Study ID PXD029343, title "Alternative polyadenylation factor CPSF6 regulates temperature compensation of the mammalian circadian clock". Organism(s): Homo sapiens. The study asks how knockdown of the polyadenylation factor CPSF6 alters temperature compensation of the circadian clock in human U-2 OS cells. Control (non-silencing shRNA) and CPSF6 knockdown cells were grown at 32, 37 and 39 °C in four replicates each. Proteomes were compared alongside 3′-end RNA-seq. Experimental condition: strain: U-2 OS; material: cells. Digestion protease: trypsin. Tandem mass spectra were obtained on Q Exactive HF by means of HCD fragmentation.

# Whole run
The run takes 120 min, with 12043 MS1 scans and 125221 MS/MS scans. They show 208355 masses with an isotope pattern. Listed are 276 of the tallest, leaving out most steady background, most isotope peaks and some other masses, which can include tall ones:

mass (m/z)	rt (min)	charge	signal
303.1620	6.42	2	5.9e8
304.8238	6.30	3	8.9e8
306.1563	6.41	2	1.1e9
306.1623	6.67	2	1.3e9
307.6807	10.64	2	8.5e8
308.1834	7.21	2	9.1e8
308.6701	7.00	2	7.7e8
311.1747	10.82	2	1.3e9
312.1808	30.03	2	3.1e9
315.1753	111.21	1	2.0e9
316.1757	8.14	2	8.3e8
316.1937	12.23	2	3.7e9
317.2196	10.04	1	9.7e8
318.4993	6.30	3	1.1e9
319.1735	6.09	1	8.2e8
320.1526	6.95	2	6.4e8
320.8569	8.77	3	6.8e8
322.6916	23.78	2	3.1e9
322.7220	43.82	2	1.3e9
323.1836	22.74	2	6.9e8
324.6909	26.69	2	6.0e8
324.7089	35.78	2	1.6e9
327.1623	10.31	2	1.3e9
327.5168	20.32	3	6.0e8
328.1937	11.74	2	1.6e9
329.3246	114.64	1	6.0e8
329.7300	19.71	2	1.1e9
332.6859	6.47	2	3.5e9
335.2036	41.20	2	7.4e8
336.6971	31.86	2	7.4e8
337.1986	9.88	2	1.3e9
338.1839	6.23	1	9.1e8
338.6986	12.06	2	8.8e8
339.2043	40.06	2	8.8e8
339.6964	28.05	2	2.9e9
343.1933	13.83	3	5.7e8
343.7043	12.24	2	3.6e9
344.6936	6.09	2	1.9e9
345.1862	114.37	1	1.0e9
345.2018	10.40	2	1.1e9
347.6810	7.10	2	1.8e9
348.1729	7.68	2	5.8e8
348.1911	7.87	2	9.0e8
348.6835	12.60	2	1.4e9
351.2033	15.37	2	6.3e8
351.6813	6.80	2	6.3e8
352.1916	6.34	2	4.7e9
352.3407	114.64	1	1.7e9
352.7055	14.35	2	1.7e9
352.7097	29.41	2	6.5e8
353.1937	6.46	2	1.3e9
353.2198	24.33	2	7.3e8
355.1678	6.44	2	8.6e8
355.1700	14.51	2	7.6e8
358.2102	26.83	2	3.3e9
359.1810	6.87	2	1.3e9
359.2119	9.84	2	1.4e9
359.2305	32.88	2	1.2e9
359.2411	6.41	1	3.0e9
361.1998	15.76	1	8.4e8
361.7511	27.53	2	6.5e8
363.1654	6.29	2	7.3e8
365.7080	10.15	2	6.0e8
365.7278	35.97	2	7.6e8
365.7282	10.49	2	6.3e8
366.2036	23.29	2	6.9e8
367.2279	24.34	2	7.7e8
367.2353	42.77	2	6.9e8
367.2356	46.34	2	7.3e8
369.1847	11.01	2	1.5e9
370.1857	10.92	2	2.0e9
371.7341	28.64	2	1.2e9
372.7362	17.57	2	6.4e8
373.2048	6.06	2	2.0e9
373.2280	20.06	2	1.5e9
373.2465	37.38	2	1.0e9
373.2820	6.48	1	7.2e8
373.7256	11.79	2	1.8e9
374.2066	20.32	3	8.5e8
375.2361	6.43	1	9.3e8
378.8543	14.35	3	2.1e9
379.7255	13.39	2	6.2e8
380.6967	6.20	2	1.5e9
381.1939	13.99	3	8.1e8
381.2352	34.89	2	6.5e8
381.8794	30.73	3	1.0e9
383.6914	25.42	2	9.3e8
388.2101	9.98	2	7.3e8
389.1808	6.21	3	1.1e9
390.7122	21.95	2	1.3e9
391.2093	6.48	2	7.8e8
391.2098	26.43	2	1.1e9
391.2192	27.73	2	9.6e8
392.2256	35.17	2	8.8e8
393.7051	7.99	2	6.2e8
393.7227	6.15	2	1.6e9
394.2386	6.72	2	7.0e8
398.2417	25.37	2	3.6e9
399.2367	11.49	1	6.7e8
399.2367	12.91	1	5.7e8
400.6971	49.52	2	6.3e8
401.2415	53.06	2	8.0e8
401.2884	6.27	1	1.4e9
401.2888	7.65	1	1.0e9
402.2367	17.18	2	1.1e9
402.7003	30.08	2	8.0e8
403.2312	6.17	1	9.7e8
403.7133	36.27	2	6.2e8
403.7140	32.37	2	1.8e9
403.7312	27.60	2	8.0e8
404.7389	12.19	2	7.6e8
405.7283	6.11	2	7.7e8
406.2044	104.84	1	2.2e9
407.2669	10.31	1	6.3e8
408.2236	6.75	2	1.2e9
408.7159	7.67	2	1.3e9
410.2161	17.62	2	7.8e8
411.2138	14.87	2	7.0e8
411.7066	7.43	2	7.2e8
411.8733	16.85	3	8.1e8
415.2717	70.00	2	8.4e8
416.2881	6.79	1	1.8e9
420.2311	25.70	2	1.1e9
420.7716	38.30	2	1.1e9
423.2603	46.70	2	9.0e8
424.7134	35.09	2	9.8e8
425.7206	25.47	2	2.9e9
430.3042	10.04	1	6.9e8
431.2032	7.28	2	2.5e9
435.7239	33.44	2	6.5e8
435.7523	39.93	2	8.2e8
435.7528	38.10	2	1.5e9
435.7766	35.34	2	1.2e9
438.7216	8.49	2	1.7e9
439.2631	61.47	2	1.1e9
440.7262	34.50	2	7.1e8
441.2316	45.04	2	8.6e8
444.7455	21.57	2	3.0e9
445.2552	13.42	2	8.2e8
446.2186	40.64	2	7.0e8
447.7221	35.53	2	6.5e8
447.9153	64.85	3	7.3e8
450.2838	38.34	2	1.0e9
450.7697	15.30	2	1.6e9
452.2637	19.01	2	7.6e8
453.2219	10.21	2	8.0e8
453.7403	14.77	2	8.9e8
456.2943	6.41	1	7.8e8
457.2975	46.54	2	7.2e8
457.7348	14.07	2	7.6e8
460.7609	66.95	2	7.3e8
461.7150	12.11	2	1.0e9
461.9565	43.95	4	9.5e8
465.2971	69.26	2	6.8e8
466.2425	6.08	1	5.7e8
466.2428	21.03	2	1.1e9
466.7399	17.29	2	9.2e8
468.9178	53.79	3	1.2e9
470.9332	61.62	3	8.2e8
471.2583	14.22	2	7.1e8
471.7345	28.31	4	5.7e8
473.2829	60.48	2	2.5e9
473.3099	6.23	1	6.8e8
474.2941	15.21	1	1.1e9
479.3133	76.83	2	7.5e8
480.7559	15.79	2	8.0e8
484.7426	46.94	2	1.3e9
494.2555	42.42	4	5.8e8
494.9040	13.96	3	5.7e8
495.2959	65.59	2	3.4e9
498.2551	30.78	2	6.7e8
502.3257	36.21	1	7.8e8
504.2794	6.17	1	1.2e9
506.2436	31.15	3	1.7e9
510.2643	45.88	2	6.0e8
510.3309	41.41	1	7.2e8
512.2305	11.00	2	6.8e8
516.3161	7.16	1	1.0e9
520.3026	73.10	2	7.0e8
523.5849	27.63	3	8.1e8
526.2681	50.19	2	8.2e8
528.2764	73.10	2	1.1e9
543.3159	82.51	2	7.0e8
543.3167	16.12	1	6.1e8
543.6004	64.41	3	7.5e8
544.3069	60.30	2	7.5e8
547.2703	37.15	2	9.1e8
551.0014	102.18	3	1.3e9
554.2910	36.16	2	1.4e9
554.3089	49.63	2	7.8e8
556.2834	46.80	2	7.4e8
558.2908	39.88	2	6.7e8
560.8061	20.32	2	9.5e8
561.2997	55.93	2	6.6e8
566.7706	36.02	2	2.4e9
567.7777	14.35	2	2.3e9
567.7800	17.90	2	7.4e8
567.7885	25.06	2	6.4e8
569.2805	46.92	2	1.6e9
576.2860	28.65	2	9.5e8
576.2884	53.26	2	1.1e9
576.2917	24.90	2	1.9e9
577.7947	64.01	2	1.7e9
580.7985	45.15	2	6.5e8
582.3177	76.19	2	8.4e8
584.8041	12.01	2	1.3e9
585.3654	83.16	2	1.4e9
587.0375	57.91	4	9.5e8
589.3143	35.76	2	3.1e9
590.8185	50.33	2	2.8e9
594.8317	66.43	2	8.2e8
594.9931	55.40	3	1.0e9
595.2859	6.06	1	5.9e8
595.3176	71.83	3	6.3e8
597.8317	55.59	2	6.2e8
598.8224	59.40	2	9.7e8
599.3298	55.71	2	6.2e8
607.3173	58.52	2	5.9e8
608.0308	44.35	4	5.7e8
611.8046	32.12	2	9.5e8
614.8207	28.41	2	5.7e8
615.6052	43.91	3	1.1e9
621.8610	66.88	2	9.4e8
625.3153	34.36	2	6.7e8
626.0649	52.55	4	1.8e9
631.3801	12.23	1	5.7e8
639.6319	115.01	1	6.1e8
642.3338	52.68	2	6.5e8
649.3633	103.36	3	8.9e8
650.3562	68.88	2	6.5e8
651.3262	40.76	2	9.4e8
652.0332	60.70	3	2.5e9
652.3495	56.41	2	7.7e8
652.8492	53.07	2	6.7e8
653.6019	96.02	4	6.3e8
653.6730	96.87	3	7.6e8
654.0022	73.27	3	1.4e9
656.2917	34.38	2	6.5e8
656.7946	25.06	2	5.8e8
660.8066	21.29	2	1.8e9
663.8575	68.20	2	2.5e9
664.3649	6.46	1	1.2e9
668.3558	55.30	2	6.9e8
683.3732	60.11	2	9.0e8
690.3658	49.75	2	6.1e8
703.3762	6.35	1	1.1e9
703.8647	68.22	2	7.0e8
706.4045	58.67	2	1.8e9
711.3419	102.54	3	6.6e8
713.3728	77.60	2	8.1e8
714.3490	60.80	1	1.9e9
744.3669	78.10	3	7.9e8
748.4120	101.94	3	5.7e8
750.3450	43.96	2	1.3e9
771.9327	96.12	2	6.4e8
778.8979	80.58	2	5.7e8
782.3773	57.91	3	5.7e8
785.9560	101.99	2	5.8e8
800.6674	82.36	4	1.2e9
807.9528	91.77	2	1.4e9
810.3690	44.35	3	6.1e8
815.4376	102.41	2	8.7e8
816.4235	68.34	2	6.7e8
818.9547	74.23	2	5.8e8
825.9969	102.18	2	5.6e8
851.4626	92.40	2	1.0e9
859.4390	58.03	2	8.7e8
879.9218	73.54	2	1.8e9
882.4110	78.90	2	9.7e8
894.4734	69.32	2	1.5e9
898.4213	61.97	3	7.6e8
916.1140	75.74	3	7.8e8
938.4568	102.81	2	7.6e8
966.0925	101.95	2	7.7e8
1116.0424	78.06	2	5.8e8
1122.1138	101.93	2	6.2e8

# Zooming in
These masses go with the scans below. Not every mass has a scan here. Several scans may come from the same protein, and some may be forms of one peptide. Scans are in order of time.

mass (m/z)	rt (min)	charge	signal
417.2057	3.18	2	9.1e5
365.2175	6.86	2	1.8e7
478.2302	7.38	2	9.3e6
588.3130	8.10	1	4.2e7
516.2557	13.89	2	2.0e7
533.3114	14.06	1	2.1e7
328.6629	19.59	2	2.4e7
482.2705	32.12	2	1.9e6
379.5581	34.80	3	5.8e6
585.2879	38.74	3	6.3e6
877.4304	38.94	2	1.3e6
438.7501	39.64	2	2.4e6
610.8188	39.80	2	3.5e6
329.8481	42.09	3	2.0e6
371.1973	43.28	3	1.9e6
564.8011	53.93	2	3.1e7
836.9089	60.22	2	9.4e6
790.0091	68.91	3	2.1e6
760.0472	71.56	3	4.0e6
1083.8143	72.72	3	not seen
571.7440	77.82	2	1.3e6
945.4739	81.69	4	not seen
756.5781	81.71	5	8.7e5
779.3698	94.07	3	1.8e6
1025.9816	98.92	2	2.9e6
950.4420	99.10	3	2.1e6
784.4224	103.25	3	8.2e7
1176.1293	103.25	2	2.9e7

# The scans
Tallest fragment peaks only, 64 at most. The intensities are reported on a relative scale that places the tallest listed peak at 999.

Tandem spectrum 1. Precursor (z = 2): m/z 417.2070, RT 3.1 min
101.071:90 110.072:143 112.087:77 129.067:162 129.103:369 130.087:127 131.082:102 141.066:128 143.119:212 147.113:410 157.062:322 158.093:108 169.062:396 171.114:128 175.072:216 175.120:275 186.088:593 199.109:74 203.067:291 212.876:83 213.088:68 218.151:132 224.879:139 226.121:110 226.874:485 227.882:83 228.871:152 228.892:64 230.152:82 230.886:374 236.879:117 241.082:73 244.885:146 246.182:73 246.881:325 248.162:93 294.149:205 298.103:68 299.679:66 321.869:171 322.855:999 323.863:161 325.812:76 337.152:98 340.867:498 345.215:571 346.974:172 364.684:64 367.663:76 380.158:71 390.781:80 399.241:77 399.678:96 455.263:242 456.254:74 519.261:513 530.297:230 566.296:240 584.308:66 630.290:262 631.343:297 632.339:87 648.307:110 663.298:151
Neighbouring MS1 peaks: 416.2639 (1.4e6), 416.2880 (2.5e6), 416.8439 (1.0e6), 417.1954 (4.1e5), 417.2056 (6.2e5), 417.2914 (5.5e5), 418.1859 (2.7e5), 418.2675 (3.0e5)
Marked peaks:
101.071,immonium Q
129.103,y1-H2O
130.087,y1-NH3
147.113,y1
175.072,a2
203.067,b2
230.152,y2-H2O
248.162,y2
345.215,y3
364.684,y7-H2O++
455.263,y4-H2O
530.297,y5
631.343,y6
Sequence: SDTGQPTK
Probability correct: 99%

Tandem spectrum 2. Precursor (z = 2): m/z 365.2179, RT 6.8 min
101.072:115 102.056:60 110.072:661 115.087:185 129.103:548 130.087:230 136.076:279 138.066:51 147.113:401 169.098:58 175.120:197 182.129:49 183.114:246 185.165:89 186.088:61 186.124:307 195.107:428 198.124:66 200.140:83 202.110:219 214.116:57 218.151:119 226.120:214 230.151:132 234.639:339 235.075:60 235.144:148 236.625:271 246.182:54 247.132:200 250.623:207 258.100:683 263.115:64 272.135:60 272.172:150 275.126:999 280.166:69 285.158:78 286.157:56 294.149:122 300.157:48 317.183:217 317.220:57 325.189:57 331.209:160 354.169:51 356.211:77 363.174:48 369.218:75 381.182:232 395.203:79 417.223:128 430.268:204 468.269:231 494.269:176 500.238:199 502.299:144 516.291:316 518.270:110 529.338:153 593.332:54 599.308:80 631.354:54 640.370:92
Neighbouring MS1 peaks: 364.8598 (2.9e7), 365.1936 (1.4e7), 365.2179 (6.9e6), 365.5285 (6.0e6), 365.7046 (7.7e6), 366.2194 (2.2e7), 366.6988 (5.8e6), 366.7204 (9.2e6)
Marked peaks:
101.072,a1
129.103,y1-H2O
130.087,y1-NH3
147.113,y1
200.140,a2
218.151,y2
285.158,b3
317.220,y3
356.211,precursor-H2O++
395.203,b4-H2O
494.269,b5-H2O
502.299,y5
Sequence: QVGQVAK
Probability correct: 90%
Likely also present: HHPQVLSM(+15.99)K/3 at m/z 364.86, with b2 275.126, y2 294.149, y3 381.182, b4 500.238, y5 593.332, b5 599.308

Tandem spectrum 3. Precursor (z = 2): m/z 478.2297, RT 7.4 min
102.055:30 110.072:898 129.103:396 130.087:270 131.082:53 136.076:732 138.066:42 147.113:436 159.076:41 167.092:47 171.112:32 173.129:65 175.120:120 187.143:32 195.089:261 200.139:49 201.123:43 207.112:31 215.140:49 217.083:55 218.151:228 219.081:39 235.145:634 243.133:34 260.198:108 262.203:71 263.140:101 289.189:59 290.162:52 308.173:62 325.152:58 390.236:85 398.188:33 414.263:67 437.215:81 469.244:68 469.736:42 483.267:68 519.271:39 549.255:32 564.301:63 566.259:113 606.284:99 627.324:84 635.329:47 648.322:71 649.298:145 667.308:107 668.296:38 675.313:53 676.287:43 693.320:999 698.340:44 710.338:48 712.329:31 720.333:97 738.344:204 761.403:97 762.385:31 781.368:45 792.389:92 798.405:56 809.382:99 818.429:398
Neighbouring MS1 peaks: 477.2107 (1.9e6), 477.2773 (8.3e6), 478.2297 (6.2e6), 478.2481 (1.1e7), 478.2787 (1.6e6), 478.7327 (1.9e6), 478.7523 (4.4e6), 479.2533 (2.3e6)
Marked peaks:
102.055,immonium E
136.076,immonium Y
175.120,y1
235.145,a2
263.140,b2
606.284,y6
675.313,y7-H2O
676.287,y7-NH3
693.320,y7
792.389,y8
Sequence: YVSGSSAER
Probability correct: 99%
Likely also present: HGLEETAAK/2 at m/z 478.25, with y1 147.113, b2 195.089, y2 218.151, y3 289.189, b3 308.173, y4 390.236, b4 437.215, b5 566.259, y6 648.322, b6 667.308, b7 738.344, y7 761.403, b8 809.382, y8 818.429

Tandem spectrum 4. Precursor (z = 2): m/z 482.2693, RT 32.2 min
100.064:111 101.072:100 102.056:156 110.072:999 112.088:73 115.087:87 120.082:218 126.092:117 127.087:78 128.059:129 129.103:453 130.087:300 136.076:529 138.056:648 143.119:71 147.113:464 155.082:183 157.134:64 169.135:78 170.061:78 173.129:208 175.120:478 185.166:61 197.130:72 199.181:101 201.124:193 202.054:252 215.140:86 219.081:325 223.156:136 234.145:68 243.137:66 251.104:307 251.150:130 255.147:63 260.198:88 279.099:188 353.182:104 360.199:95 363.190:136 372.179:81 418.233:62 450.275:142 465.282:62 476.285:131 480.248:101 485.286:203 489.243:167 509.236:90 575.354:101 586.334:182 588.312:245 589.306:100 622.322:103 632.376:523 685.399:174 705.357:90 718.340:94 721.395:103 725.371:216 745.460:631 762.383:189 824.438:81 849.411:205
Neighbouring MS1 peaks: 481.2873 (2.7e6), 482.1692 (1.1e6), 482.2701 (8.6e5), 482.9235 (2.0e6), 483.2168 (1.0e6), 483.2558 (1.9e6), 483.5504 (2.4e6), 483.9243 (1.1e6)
Marked peaks:
112.088,immonium R-NH3
155.082,b2-CH4SO
175.120,y1
219.081,b2
476.285,y4
575.354,y5
589.306,b6
632.376,y6
745.460,y7
Sequence: AM(+15.99)LGVTTVR
Probability correct: 99%

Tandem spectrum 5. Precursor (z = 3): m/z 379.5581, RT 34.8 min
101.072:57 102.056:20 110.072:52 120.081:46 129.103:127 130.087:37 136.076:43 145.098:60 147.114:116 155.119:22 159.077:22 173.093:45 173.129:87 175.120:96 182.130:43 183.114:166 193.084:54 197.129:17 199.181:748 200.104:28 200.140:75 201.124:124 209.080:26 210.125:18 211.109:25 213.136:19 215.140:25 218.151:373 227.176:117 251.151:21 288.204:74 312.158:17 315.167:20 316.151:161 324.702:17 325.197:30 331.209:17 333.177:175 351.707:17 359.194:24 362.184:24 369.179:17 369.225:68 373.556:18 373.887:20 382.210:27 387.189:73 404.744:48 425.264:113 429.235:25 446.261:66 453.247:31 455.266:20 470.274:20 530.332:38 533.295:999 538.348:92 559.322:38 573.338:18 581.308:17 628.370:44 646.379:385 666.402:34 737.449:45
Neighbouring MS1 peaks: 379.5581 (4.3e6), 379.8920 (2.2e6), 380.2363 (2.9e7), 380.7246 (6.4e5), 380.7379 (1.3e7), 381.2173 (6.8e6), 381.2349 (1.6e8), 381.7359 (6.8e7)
Marked peaks:
101.072,a1
110.072,immonium H
175.120,y1
200.140,a2
210.125,b2-H2O
211.109,b2-NH3
213.136,y3++
288.204,y2
312.158,b3-NH3
325.197,y5-NH3++
369.225,y6++
373.556,precursor-H2O+++
373.887,precursor-H2O+++ 13C
382.210,b4-H2O
404.744,y7++
425.264,y3
446.261,y8-H2O++
453.247,b5-H2O
455.266,y8++
538.348,y4
581.308,b6-H2O
666.402,y5
737.449,y6
Sequence: QVTAAQLHLR
Probability correct: 99%

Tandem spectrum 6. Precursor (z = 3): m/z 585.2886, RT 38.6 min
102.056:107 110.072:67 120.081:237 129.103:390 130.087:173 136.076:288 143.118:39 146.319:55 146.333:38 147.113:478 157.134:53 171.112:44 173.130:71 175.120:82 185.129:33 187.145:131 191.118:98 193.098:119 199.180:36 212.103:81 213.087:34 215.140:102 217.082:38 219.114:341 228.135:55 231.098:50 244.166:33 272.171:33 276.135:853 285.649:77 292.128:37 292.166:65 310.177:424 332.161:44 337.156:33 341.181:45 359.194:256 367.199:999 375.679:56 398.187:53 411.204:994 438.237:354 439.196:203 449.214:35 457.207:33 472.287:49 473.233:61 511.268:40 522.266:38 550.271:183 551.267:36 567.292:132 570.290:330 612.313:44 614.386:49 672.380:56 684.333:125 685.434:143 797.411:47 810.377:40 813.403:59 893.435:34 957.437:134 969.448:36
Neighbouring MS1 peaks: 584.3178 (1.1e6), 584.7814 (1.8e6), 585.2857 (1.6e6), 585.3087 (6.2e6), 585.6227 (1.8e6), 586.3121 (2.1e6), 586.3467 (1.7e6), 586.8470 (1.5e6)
Marked peaks:
102.056,immonium E
110.072,immonium H
129.103,y1-H2O
130.087,y1-NH3
147.113,y1
285.649,y5++
341.181,y3-H2O
359.194,y3
398.187,b3
473.233,y4
511.268,b4
570.290,y5
612.313,b5
684.333,y6
797.411,y7
810.377,b7-H2O
893.435,b8-CH4SO
957.437,b8
Sequence: LM(+15.99)HLTSEELNPNPDK
Probability correct: 99%

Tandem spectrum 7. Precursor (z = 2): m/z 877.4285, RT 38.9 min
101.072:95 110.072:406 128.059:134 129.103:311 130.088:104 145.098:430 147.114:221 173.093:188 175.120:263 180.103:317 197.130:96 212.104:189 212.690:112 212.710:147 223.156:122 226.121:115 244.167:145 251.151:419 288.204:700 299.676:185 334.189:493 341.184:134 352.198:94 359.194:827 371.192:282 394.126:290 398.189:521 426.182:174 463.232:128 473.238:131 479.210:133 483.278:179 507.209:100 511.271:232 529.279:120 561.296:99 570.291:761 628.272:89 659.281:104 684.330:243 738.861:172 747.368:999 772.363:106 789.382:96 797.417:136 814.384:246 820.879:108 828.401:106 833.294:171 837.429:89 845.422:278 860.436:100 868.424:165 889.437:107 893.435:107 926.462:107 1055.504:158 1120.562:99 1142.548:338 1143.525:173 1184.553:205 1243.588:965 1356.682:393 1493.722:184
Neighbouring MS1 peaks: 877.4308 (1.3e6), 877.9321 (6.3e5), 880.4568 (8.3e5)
The same neutral mass as scan 6, in a different charge state and at about the same time. Shared peaks include scan 6's b3, b4, y1, y3, y4, y5, y6 and y7.
Marked peaks:
110.072,immonium H
129.103,y1-H2O
130.088,y1-NH3
147.114,y1
197.130,b2-CH4SO
212.104,int NP
223.156,int HL-CO
251.151,int HL
334.189,b3-CH4SO
341.184,y3-H2O
352.198,int HLT
359.194,y3
398.189,b3
473.238,y4
483.278,a4
511.271,b4
570.291,y5
684.330,y6
738.861,y13-NH3++
747.368,y13++
797.417,y7
820.879,y14++
828.401,b7
868.424,precursor-H2O++
893.435,b8-CH4SO
926.462,y8
1055.504,y9
1120.562,b10-CH4SO
1142.548,y10
1184.553,b10
1243.588,y11
1356.682,y12
1493.722,y13
Sequence: LM(+15.99)HLTSEELNPNPDK
Probability correct: 99%

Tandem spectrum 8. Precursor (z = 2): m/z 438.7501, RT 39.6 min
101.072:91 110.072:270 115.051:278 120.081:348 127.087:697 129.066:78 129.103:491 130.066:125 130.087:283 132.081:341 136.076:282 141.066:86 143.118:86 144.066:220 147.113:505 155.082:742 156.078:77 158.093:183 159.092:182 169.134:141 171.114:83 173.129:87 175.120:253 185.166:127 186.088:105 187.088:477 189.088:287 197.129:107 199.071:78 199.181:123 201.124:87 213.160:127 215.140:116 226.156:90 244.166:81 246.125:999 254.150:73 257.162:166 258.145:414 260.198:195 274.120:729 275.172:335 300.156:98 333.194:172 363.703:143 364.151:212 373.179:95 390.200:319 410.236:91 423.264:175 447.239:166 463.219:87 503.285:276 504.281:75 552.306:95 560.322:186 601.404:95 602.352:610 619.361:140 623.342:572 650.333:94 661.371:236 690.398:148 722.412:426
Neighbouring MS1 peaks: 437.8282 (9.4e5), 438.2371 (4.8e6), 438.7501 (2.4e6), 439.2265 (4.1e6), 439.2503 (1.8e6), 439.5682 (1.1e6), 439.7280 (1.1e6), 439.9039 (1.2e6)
Marked peaks:
127.087,a2
129.103,y1-H2O
130.087,y1-NH3
136.076,immonium Y
147.113,y1
155.082,b2
226.156,a3
254.150,b3
260.198,y2
300.156,int VAE
364.151,int AEY
410.236,y7++
423.264,y3
463.219,int VAEY
552.306,y4
623.342,y5
722.412,y6
Sequence: GPVAEYLK
Probability correct: 99%

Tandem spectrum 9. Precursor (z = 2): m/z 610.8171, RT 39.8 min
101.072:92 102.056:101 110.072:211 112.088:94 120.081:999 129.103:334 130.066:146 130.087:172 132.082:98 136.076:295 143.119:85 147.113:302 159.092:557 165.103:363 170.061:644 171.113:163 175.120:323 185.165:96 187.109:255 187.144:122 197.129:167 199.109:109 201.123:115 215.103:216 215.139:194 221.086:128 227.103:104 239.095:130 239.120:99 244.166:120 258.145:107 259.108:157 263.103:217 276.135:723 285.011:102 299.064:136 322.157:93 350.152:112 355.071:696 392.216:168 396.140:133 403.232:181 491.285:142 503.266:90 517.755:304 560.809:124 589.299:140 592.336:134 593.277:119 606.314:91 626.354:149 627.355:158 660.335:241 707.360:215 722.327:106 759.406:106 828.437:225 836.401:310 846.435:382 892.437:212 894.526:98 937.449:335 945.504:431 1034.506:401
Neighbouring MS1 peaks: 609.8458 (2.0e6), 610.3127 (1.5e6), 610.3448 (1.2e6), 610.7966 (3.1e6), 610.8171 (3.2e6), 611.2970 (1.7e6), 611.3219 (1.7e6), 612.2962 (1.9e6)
Marked peaks:
101.072,immonium Q
120.081,immonium F
129.103,y1-H2O
130.087,y1-NH3
147.113,y1
258.145,y2-NH3
259.108,b2-NH3
276.135,b2
322.157,y7-NH3++
403.232,y4
589.299,y6
660.335,y7
759.406,y8
846.435,y9
945.504,y10
Sequence: FQVSVAADGAQK
Probability correct: 99%
Likely also present: WPTETDVSSAK/2 at m/z 610.80, with y4 392.216, y5 491.285, y6 606.314, y7 707.360, y8 836.401, y9 937.449, y10 1034.506

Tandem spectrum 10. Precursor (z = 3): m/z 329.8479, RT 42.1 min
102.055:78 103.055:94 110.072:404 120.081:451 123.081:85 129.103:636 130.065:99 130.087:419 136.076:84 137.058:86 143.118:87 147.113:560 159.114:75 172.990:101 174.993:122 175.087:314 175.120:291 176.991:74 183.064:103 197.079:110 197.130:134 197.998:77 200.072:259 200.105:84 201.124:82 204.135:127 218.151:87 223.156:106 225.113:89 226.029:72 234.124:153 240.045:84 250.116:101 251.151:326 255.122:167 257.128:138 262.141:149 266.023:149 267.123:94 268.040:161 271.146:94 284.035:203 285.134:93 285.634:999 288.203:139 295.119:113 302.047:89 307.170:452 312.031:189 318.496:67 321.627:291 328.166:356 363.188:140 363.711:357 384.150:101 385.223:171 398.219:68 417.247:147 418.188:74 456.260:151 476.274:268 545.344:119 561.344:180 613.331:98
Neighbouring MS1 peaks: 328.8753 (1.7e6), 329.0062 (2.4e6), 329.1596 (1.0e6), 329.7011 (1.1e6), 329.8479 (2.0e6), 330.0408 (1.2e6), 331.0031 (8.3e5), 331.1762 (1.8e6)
Marked peaks:
110.072,immonium H
120.081,immonium F
129.103,y1-H2O
130.087,y1-NH3
147.113,y1
234.124,a2
262.141,y2
307.170,y5++
363.188,y3
363.711,y6++
398.219,int FLH
476.274,y4
613.331,y5
Sequence: NFLHLTDK
Probability correct: 99%

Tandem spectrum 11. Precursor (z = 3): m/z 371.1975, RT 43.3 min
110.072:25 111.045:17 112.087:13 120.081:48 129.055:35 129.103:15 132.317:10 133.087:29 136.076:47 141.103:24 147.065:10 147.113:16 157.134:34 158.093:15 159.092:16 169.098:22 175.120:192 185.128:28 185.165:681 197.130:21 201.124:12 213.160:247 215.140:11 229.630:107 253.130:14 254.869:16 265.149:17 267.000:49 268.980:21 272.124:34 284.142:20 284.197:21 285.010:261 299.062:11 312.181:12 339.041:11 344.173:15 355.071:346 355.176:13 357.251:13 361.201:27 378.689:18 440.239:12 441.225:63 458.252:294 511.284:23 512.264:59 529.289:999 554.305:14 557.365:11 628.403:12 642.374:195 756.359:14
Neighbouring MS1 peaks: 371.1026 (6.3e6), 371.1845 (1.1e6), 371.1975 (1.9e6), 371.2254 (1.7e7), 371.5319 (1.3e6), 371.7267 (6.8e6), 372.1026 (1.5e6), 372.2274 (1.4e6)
Marked peaks:
110.072,immonium H
112.087,immonium R-NH3
158.093,y1-NH3
175.120,y1
215.140,a2
312.181,y2
378.689,y6++
441.225,y3
554.305,y4
756.359,y6
Sequence: ELISDLEHR
Probability correct: 90%

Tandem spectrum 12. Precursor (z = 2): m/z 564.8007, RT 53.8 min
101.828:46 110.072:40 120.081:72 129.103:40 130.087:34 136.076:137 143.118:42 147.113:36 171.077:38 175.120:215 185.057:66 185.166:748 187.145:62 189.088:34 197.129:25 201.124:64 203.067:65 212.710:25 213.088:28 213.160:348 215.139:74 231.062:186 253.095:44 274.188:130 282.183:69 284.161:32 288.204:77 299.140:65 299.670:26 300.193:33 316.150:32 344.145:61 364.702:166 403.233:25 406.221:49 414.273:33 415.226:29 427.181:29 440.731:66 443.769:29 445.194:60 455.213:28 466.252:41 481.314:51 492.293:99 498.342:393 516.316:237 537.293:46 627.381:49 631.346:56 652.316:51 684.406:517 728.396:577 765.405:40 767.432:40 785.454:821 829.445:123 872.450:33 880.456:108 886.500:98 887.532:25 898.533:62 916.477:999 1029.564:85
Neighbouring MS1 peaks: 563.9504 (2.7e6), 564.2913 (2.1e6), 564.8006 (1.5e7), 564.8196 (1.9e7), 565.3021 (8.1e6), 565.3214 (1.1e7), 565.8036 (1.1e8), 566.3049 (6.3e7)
Marked peaks:
175.120,y1
203.067,a2
231.062,b2
288.204,y2
316.150,a3
344.145,b3
427.181,b4-H2O
445.194,b4
481.314,y4-NH3
498.342,y4
627.381,y5
684.406,y6
785.454,y7
898.533,y8
Sequence: DDITGEPLIR
Probability correct: 99%

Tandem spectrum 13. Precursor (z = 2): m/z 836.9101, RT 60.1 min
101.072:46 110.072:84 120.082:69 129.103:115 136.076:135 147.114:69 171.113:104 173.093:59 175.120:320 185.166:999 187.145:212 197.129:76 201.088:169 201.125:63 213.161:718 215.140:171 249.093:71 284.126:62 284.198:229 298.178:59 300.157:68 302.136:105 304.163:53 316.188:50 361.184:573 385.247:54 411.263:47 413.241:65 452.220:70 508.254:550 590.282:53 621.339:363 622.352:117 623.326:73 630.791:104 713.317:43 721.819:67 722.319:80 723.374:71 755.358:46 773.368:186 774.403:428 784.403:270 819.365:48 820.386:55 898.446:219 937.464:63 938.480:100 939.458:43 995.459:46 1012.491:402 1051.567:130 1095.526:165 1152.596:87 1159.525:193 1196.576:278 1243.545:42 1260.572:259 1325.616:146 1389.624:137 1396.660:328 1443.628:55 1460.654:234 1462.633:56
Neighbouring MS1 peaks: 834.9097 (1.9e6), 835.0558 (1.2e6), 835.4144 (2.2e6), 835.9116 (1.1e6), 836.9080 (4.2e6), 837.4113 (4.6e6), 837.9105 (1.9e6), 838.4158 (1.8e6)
Marked peaks:
120.082,immonium F
136.076,immonium Y
171.113,int VA
173.093,int AE-CO
175.120,y1
185.166,a2
201.088,int AE
213.161,b2
249.093,int TM(+15.99)
284.126,int AET-H2O
284.198,b3
300.157,int VAE
302.136,int AET
304.163,y2
361.184,y3
385.247,a4
413.241,b4
508.254,y4
621.339,y5
630.791,y10++
721.819,y12-H2O++
722.319,y12-NH3++
784.403,y6
898.446,y7
995.459,y8-NH3
1012.491,y8
1095.526,y9-CH4SO
1159.525,y9
1196.576,y10-CH4SO
1243.545,y10-NH3
1260.572,y10
1325.616,y11-CH4SO
1389.624,y11
1396.660,y12-CH4SO
1443.628,y12-NH3
1460.654,y12
Sequence: IVAETM(+15.99)NNYLFGER
Probability correct: 99%

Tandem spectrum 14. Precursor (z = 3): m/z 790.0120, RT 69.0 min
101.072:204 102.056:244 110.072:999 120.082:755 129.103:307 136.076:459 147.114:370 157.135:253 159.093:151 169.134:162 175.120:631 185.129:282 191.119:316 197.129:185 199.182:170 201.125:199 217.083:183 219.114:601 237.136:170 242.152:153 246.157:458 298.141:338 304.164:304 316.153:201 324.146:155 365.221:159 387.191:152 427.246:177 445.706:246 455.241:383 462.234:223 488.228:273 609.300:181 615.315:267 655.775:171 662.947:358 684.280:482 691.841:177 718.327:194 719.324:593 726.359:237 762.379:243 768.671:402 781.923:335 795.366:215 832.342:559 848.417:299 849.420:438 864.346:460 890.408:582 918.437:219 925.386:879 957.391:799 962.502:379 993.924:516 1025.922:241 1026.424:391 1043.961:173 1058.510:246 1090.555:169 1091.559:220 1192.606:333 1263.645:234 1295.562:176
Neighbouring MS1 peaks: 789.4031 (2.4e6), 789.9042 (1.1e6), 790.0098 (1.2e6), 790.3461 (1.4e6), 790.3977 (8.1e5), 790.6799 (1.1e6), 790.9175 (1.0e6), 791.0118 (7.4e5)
Marked peaks:
102.056,immonium E
110.072,immonium H
120.082,immonium F
136.076,immonium Y
159.093,immonium W
175.120,y1
191.119,a2
219.114,b2
246.157,y2
427.246,a4
455.241,b4
462.234,y4
609.300,y5
684.280,y17+++
768.671,precursor-CH4SO+++
795.366,y7
864.346,y15++
925.386,y16-CH4SO++
957.391,y16++
993.924,y17-CH4SO++
1025.922,y17++
1026.424,y17++ 13C
Sequence: AFVHWYVGEGM(+15.99)EEGEFSEAR and a sodium ion in place of a proton (+21.982 Da), position not fixed by the fragments
Probability correct: 35%

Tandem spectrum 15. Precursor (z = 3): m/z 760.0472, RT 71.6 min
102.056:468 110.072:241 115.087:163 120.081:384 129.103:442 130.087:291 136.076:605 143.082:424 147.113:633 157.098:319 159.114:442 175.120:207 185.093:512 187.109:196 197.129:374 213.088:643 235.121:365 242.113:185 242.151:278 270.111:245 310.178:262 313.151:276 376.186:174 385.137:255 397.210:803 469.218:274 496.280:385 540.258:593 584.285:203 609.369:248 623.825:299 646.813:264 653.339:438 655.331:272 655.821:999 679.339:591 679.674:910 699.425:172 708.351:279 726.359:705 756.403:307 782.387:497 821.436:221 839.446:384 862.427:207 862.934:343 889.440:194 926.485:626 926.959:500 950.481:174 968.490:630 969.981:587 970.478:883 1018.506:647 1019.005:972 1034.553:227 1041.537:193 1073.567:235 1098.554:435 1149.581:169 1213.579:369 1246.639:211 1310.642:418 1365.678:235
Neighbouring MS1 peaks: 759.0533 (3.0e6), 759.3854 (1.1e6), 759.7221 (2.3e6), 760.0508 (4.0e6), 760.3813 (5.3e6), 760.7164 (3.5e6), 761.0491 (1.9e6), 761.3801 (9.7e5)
Marked peaks:
102.056,immonium E
110.072,immonium H
115.087,int AA-CO
129.103,y1-H2O
130.087,y1-NH3
136.076,immonium Y
143.082,int AA
147.113,y1
159.114,a2
185.093,int PD-CO
187.109,b2
197.129,int VP
213.088,int PD
235.121,int PH
270.111,int PDG
310.178,y2
385.137,int PDGN(+0.98)
397.210,y3
496.280,y4
540.258,int PHYAA
584.285,b5
609.369,y5
623.825,y12-CH4SO++
646.813,y12-H2O++
655.331,b6
655.821,y12++
708.351,b7-H2O
726.359,b7
756.403,y6
821.436,b8-H2O
839.446,b8
950.481,b9-H2O
968.490,b9
1034.553,y10-CH4SO
1041.537,y9
1098.554,y10
1149.581,y11-CH4SO
1213.579,y11
1246.639,y12-CH4SO
1310.642,y12
Sequence: SVPHYAAIEPDGN(+0.98)GLM(+15.99)IVSYK
Probability correct: 95%

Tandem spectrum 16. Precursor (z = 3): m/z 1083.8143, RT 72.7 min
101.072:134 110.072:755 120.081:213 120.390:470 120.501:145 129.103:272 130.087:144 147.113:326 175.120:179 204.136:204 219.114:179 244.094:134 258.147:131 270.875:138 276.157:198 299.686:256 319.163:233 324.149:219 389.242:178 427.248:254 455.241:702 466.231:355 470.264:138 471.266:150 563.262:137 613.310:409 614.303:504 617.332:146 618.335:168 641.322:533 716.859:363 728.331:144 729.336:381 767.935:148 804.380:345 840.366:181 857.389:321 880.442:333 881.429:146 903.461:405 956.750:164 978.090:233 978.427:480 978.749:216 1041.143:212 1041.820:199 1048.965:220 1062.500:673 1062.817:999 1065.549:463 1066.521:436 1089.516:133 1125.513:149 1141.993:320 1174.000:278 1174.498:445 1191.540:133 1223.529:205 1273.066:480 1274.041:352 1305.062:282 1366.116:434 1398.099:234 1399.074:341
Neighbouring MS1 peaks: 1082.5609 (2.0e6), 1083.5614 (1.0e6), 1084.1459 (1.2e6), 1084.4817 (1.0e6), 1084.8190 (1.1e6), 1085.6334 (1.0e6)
Marked peaks:
110.072,immonium H
120.081,immonium F
129.103,y1-H2O
130.087,y1-NH3
147.113,y1
219.114,b2
244.094,int GEG
258.147,y2-H2O
276.157,y2
389.242,y3
427.248,a4
455.241,b4
641.322,b5
804.380,b6
903.461,b7
978.090,y25+++
978.427,y25+++ 13C
1089.516,b9
1141.993,y21-CH4SO++
1174.000,y21++
1174.498,y21++ 13C
1223.529,y22++
1273.066,y23-CH4SO++
1305.062,y23++
1398.099,y24++
Sequence: AFVHWYVGEGM(+15.99)EEGEFSEAREDM(+15.99)AALEK
Probability correct: 90%

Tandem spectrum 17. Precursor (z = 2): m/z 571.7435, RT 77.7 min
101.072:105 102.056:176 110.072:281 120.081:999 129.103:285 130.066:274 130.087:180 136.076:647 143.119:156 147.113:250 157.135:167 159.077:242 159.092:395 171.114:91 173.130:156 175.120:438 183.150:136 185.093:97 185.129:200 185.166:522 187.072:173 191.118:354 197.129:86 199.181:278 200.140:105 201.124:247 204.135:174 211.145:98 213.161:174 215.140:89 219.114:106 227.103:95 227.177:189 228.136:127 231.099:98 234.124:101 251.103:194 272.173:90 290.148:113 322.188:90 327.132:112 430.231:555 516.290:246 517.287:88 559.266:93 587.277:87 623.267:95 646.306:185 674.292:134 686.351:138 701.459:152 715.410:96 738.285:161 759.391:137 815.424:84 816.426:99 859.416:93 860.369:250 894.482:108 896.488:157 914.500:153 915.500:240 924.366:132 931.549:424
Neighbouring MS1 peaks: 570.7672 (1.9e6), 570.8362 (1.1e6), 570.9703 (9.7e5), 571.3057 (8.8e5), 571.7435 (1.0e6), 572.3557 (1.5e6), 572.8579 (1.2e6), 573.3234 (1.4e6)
Marked peaks:
120.081,immonium F
159.092,immonium W
175.120,y1
191.118,a2
219.114,b2
559.266,y4-CH4SO
623.267,y4
674.292,y5-CH4SO
738.285,y5
860.369,y6-CH4SO
924.366,y6
Sequence: AFWDDWM(+15.99)R
Probability correct: 99%

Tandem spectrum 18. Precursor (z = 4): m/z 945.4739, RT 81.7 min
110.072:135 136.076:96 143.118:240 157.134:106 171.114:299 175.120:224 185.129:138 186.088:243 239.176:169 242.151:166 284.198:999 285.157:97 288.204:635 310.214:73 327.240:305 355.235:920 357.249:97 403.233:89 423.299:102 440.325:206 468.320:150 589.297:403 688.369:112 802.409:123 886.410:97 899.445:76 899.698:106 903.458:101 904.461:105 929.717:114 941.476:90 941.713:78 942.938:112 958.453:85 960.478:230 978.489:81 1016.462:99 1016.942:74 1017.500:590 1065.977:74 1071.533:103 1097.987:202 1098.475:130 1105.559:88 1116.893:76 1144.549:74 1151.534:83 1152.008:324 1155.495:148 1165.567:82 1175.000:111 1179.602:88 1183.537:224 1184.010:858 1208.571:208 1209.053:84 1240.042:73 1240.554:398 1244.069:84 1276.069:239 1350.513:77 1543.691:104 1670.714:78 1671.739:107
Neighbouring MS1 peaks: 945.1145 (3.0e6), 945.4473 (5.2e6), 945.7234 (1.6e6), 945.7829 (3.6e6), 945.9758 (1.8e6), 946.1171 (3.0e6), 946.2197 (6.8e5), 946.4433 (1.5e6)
Marked peaks:
110.072,immonium H
186.088,b2
285.157,b3
357.249,y3
886.410,b16++
903.458,b26+++
904.461,y17++
942.938,b17++
958.453,y8
1071.533,y9
1105.559,y21++
1165.567,y32+++
1208.571,y10
Sequence: ANVM(+15.99)SSQLHSLTHFSDISALTGGTVHLDEDQNPIK
Probability correct: 90%

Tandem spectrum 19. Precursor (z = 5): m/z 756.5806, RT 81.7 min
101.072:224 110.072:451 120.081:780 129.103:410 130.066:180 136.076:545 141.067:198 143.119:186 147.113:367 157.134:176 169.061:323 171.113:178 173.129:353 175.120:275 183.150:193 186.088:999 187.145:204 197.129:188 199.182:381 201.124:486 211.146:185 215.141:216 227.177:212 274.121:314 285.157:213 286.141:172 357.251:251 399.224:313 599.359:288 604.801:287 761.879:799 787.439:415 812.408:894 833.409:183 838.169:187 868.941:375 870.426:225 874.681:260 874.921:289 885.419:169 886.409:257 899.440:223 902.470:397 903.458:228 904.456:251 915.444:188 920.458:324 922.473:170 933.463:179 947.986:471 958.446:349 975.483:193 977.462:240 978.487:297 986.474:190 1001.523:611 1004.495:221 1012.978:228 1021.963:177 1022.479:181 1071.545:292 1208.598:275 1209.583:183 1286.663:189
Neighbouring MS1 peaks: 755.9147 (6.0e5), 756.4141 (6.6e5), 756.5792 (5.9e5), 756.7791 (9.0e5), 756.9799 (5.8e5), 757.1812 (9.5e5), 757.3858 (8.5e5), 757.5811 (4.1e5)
Same neutral mass as scan 18, at another charge and at about the same time. Recurring here: that scan's b3, b16++, b26+++, y3, y8, y9, y10 and y17++.
Marked peaks:
101.072,immonium Q
110.072,immonium H
120.081,immonium F
129.103,y1-H2O
147.113,y1
169.061,b2-NH3
173.129,int SL-CO
183.150,int PI-CO
186.088,b2
187.145,int LT-CO
197.129,int LT-H2O
201.124,int SL
211.146,int PI
215.141,int LT
285.157,b3
357.251,y3
599.359,y5
604.801,y10++
761.879,y14++
812.408,y15++
868.941,y16++
886.409,b16++
903.458,b26+++
904.456,y17++
920.458,b9-CH4SO
947.986,y18++
958.446,y8
977.462,b18-H2O++
986.474,b18++
1012.978,b19-H2O++
1022.479,b29+++
1071.545,y9
1208.598,y10
Sequence: ANVM(+15.99)SSQLHSLTHFSDISALTGGTVHLDEDQNPIK
Probability correct: 90%

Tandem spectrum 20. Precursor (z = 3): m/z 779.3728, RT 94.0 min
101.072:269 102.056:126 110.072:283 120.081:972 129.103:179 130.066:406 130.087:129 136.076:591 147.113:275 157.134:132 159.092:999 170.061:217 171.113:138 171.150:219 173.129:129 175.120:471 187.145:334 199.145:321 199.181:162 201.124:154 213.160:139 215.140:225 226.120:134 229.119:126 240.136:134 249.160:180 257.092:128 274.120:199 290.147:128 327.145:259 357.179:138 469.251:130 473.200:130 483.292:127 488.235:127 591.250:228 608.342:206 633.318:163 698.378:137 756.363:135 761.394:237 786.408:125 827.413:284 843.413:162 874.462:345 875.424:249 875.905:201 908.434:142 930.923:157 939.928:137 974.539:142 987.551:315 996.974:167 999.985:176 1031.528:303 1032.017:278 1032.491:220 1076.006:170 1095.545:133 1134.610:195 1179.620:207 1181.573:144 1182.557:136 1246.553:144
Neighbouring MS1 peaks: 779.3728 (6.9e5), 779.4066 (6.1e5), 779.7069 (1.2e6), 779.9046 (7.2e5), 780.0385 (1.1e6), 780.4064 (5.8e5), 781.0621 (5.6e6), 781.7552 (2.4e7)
Marked peaks:
101.072,immonium Q
102.056,immonium E
110.072,immonium H
120.081,immonium F
159.092,immonium W
175.120,y1
274.120,b2
290.147,y2
327.145,b3-H2O
633.318,y5
843.413,y14-CH4SO++
874.462,y7
875.424,y14++
930.923,y15-H2O++
939.928,y15++
987.551,y8
1134.610,y9
Sequence: WSALESEDM(+15.99)HFILQTLEDR
Probability correct: 99%

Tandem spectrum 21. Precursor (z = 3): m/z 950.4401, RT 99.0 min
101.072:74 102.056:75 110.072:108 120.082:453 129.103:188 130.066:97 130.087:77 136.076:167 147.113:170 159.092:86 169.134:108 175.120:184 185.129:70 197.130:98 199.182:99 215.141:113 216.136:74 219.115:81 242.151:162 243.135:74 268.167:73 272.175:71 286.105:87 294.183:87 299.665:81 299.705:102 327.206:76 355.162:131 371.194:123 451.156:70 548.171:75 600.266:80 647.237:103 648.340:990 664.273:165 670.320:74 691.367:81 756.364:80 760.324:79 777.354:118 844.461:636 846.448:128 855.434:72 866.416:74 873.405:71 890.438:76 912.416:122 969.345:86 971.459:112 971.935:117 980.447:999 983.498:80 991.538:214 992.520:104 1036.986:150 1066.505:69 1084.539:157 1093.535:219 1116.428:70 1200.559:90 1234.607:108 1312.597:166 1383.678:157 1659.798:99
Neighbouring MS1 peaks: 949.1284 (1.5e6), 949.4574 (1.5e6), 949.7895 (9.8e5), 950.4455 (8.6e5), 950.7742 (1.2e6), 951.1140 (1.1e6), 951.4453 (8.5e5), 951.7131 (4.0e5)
Marked peaks:
101.072,immonium Q
102.056,immonium E
120.082,immonium F
129.103,y1-H2O
130.087,y1-NH3
147.113,y1
169.134,int PV-CO
197.130,int PV
286.105,b3-H2O
294.183,y2
327.206,int NVL
355.162,int PEQ
451.156,b4
548.171,b5-NH3
600.266,b6-CH4SO
647.237,b6-NH3
648.340,y5
664.273,b6
760.324,b7-NH3
777.354,b7
844.461,y7
873.405,b8-NH3
890.438,b8
971.459,y17-H2O++
971.935,y17-NH3++
980.447,y17++
991.538,y8
1036.986,y18++
1084.539,y19-H2O++
1093.535,y19++
1234.607,y10
Sequence: SSEM(+15.99)NVLIPTEGGDFNEFPVPEQFK with a sodium ion in place of a proton (+21.982 Da) (unlocalised)
Probability correct: 40%

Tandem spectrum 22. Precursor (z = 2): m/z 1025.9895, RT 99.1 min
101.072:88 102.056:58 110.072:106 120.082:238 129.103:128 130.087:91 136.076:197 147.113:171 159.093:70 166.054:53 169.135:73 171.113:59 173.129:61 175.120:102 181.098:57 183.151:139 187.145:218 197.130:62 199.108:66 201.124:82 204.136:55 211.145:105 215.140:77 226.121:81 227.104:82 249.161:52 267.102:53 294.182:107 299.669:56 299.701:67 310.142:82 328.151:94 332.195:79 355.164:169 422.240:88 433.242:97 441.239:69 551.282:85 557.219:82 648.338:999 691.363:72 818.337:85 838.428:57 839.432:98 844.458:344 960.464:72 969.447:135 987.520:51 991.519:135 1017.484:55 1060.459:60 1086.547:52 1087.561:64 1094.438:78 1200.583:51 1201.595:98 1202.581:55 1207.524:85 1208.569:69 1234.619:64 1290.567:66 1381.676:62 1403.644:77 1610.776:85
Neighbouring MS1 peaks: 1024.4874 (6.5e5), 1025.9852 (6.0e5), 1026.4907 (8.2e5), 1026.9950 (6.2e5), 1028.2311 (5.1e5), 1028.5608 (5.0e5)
Marked peaks:
101.072,immonium Q
102.056,immonium E
120.082,immonium F
129.103,y1-H2O
130.087,y1-NH3
147.113,y1
169.135,int PV-CO
171.113,int PT-CO
181.098,int PT-H2O
183.151,a2
197.130,int PV
199.108,int PT
211.145,b2
227.104,int PE
294.182,y2
310.142,int PTE-H2O
328.151,int PTE
355.164,int PEQ
422.240,y3
441.239,b4
551.282,y4
557.219,int PTEGGD
648.338,y5
844.458,y7
969.447,y17++
991.519,y8
1017.484,precursor-NH3++
1060.459,b10
1207.524,b11
1234.619,y10
1381.676,y11
1403.644,b13
1610.776,y14
Sequence: IPTEGGDFNEFPVPEQFK
Probability correct: 99%

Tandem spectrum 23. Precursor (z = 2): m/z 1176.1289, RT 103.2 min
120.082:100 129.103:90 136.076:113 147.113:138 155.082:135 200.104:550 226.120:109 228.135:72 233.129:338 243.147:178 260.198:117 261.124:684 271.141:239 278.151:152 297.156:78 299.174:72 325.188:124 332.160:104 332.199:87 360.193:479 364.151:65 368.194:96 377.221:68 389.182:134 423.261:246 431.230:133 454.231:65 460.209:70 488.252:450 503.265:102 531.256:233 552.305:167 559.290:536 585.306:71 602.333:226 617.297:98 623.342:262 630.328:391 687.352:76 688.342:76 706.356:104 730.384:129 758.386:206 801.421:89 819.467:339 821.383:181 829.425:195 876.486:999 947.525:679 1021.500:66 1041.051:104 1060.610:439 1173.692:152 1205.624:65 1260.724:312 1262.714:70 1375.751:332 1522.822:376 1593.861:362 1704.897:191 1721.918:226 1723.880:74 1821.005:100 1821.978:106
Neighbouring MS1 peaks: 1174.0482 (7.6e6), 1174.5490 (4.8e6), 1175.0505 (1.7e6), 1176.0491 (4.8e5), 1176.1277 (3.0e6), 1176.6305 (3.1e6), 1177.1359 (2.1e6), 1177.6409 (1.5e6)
Compared with scan 8, the neutral mass is about 1474.76 Da heavier. Recurring here: that scan's y1, y2, y3, y4 and y5.
Marked peaks:
120.082,immonium F
129.103,y1-H2O
136.076,immonium Y
147.113,y1
155.082,int GP
200.104,b3
226.120,int AGP
228.135,int VQ
233.129,int PY-CO
243.147,a4
260.198,y2
261.124,int PY
271.141,b4
297.156,int GAAP
299.174,int VQA
325.188,int AGPV
332.160,int APY
360.193,int PYV
364.151,int AEY
368.194,b5
423.261,y3
431.230,int APYV
488.252,int PYVQ
503.265,a6
531.256,b6
552.305,y4
559.290,int PYVQA
602.333,a7
623.342,y5
630.328,b7
706.356,int PYVQAF
758.386,b8
819.467,y7
829.425,b9
876.486,y8
947.525,y9
1041.051,y19++
1060.610,y10
1173.692,y11
1260.724,y12
1375.751,y13
1522.822,y14
1593.861,y15
1704.897,y16-NH3
1721.918,y16
Sequence: AGAAPYVQAFDSLLAGPVAEYLK
Probability correct: 99%

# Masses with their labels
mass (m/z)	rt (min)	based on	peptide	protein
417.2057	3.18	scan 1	SDTGQPTK	WNK1
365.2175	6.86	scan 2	QVGQVAK	NUDCD1
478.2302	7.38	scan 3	YVSGSSAER	RHBDD2
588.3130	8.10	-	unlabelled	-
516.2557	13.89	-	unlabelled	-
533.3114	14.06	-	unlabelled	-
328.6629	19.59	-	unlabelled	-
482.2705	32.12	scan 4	AM(+15.99)LGVTTVR	RHBDD2
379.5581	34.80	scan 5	QVTAAQLHLR	MRPL13
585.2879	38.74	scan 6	LM(+15.99)HLTSEELNPNPDK	NUDCD1
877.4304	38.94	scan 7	LM(+15.99)HLTSEELNPNPDK	NUDCD1
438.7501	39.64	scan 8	GPVAEYLK	CAP1
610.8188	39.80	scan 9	FQVSVAADGAQK	WNK1
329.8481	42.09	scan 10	NFLHLTDK	USP47
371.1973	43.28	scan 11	ELISDLEHR	TRIM5
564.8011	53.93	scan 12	DDITGEPLIR	AK2
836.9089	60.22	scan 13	IVAETM(+15.99)NNYLFGER	NIFK
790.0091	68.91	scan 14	AFVHWYVGEGM(+15.99)EEGEFSEAR, carrying a sodium ion in place of a proton (+21.982 Da) at an undetermined site (only a guess)	TUBA1B (or a close relative), if the peptide is right
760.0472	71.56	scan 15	SVPHYAAIEPDGN(+0.98)GLM(+15.99)IVSYK	NUDCD1
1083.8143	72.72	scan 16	AFVHWYVGEGM(+15.99)EEGEFSEAREDM(+15.99)AALEK	TUBA1B (or a close relative)
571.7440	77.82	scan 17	AFWDDWM(+15.99)R	MGAT1
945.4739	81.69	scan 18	ANVM(+15.99)SSQLHSLTHFSDISALTGGTVHLDEDQNPIK	NGDN
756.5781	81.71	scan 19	ANVM(+15.99)SSQLHSLTHFSDISALTGGTVHLDEDQNPIK	NGDN
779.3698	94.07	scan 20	WSALESEDM(+15.99)HFILQTLEDR	RPP38
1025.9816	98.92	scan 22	IPTEGGDFNEFPVPEQFK	CAP1
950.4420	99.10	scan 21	SSEM(+15.99)NVLIPTEGGDFNEFPVPEQFK + a sodium ion in place of a proton (+21.982 Da) (site open) (only a guess)	CAP1, if the peptide is right
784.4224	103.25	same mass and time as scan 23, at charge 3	AGAAPYVQAFDSLLAGPVAEYLK	CAP1
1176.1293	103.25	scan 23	AGAAPYVQAFDSLLAGPVAEYLK	CAP1

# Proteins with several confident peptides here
- Scans 1 and 9: 2 peptides of Serine/threonine-protein kinase WNK1 (WNK1, Q9H4A3). These scans cover residues 1860-1871 and 1935-1942 of its 2382 residues.
- Scans 2, 6, 7 and 15: 3 peptides of NudC domain-containing protein 1 (NUDCD1, Q96RS6). These scans cover residues 230-250, 383-397 and 538-544 of its 583 residues.
- Scans 3 and 4: 2 peptides of Rhomboid domain-containing protein 2 (RHBDD2, Q6NTF9). These scans cover residues 141-149 and 231-239 of its 364 residues.
- Scans 8, 22 and 23: 3 peptides of Adenylyl cyclase-associated protein 1 (CAP1, Q01518). These scans cover residues 38-60 and 441-458 of its 475 residues. Scan 21 may belong here too.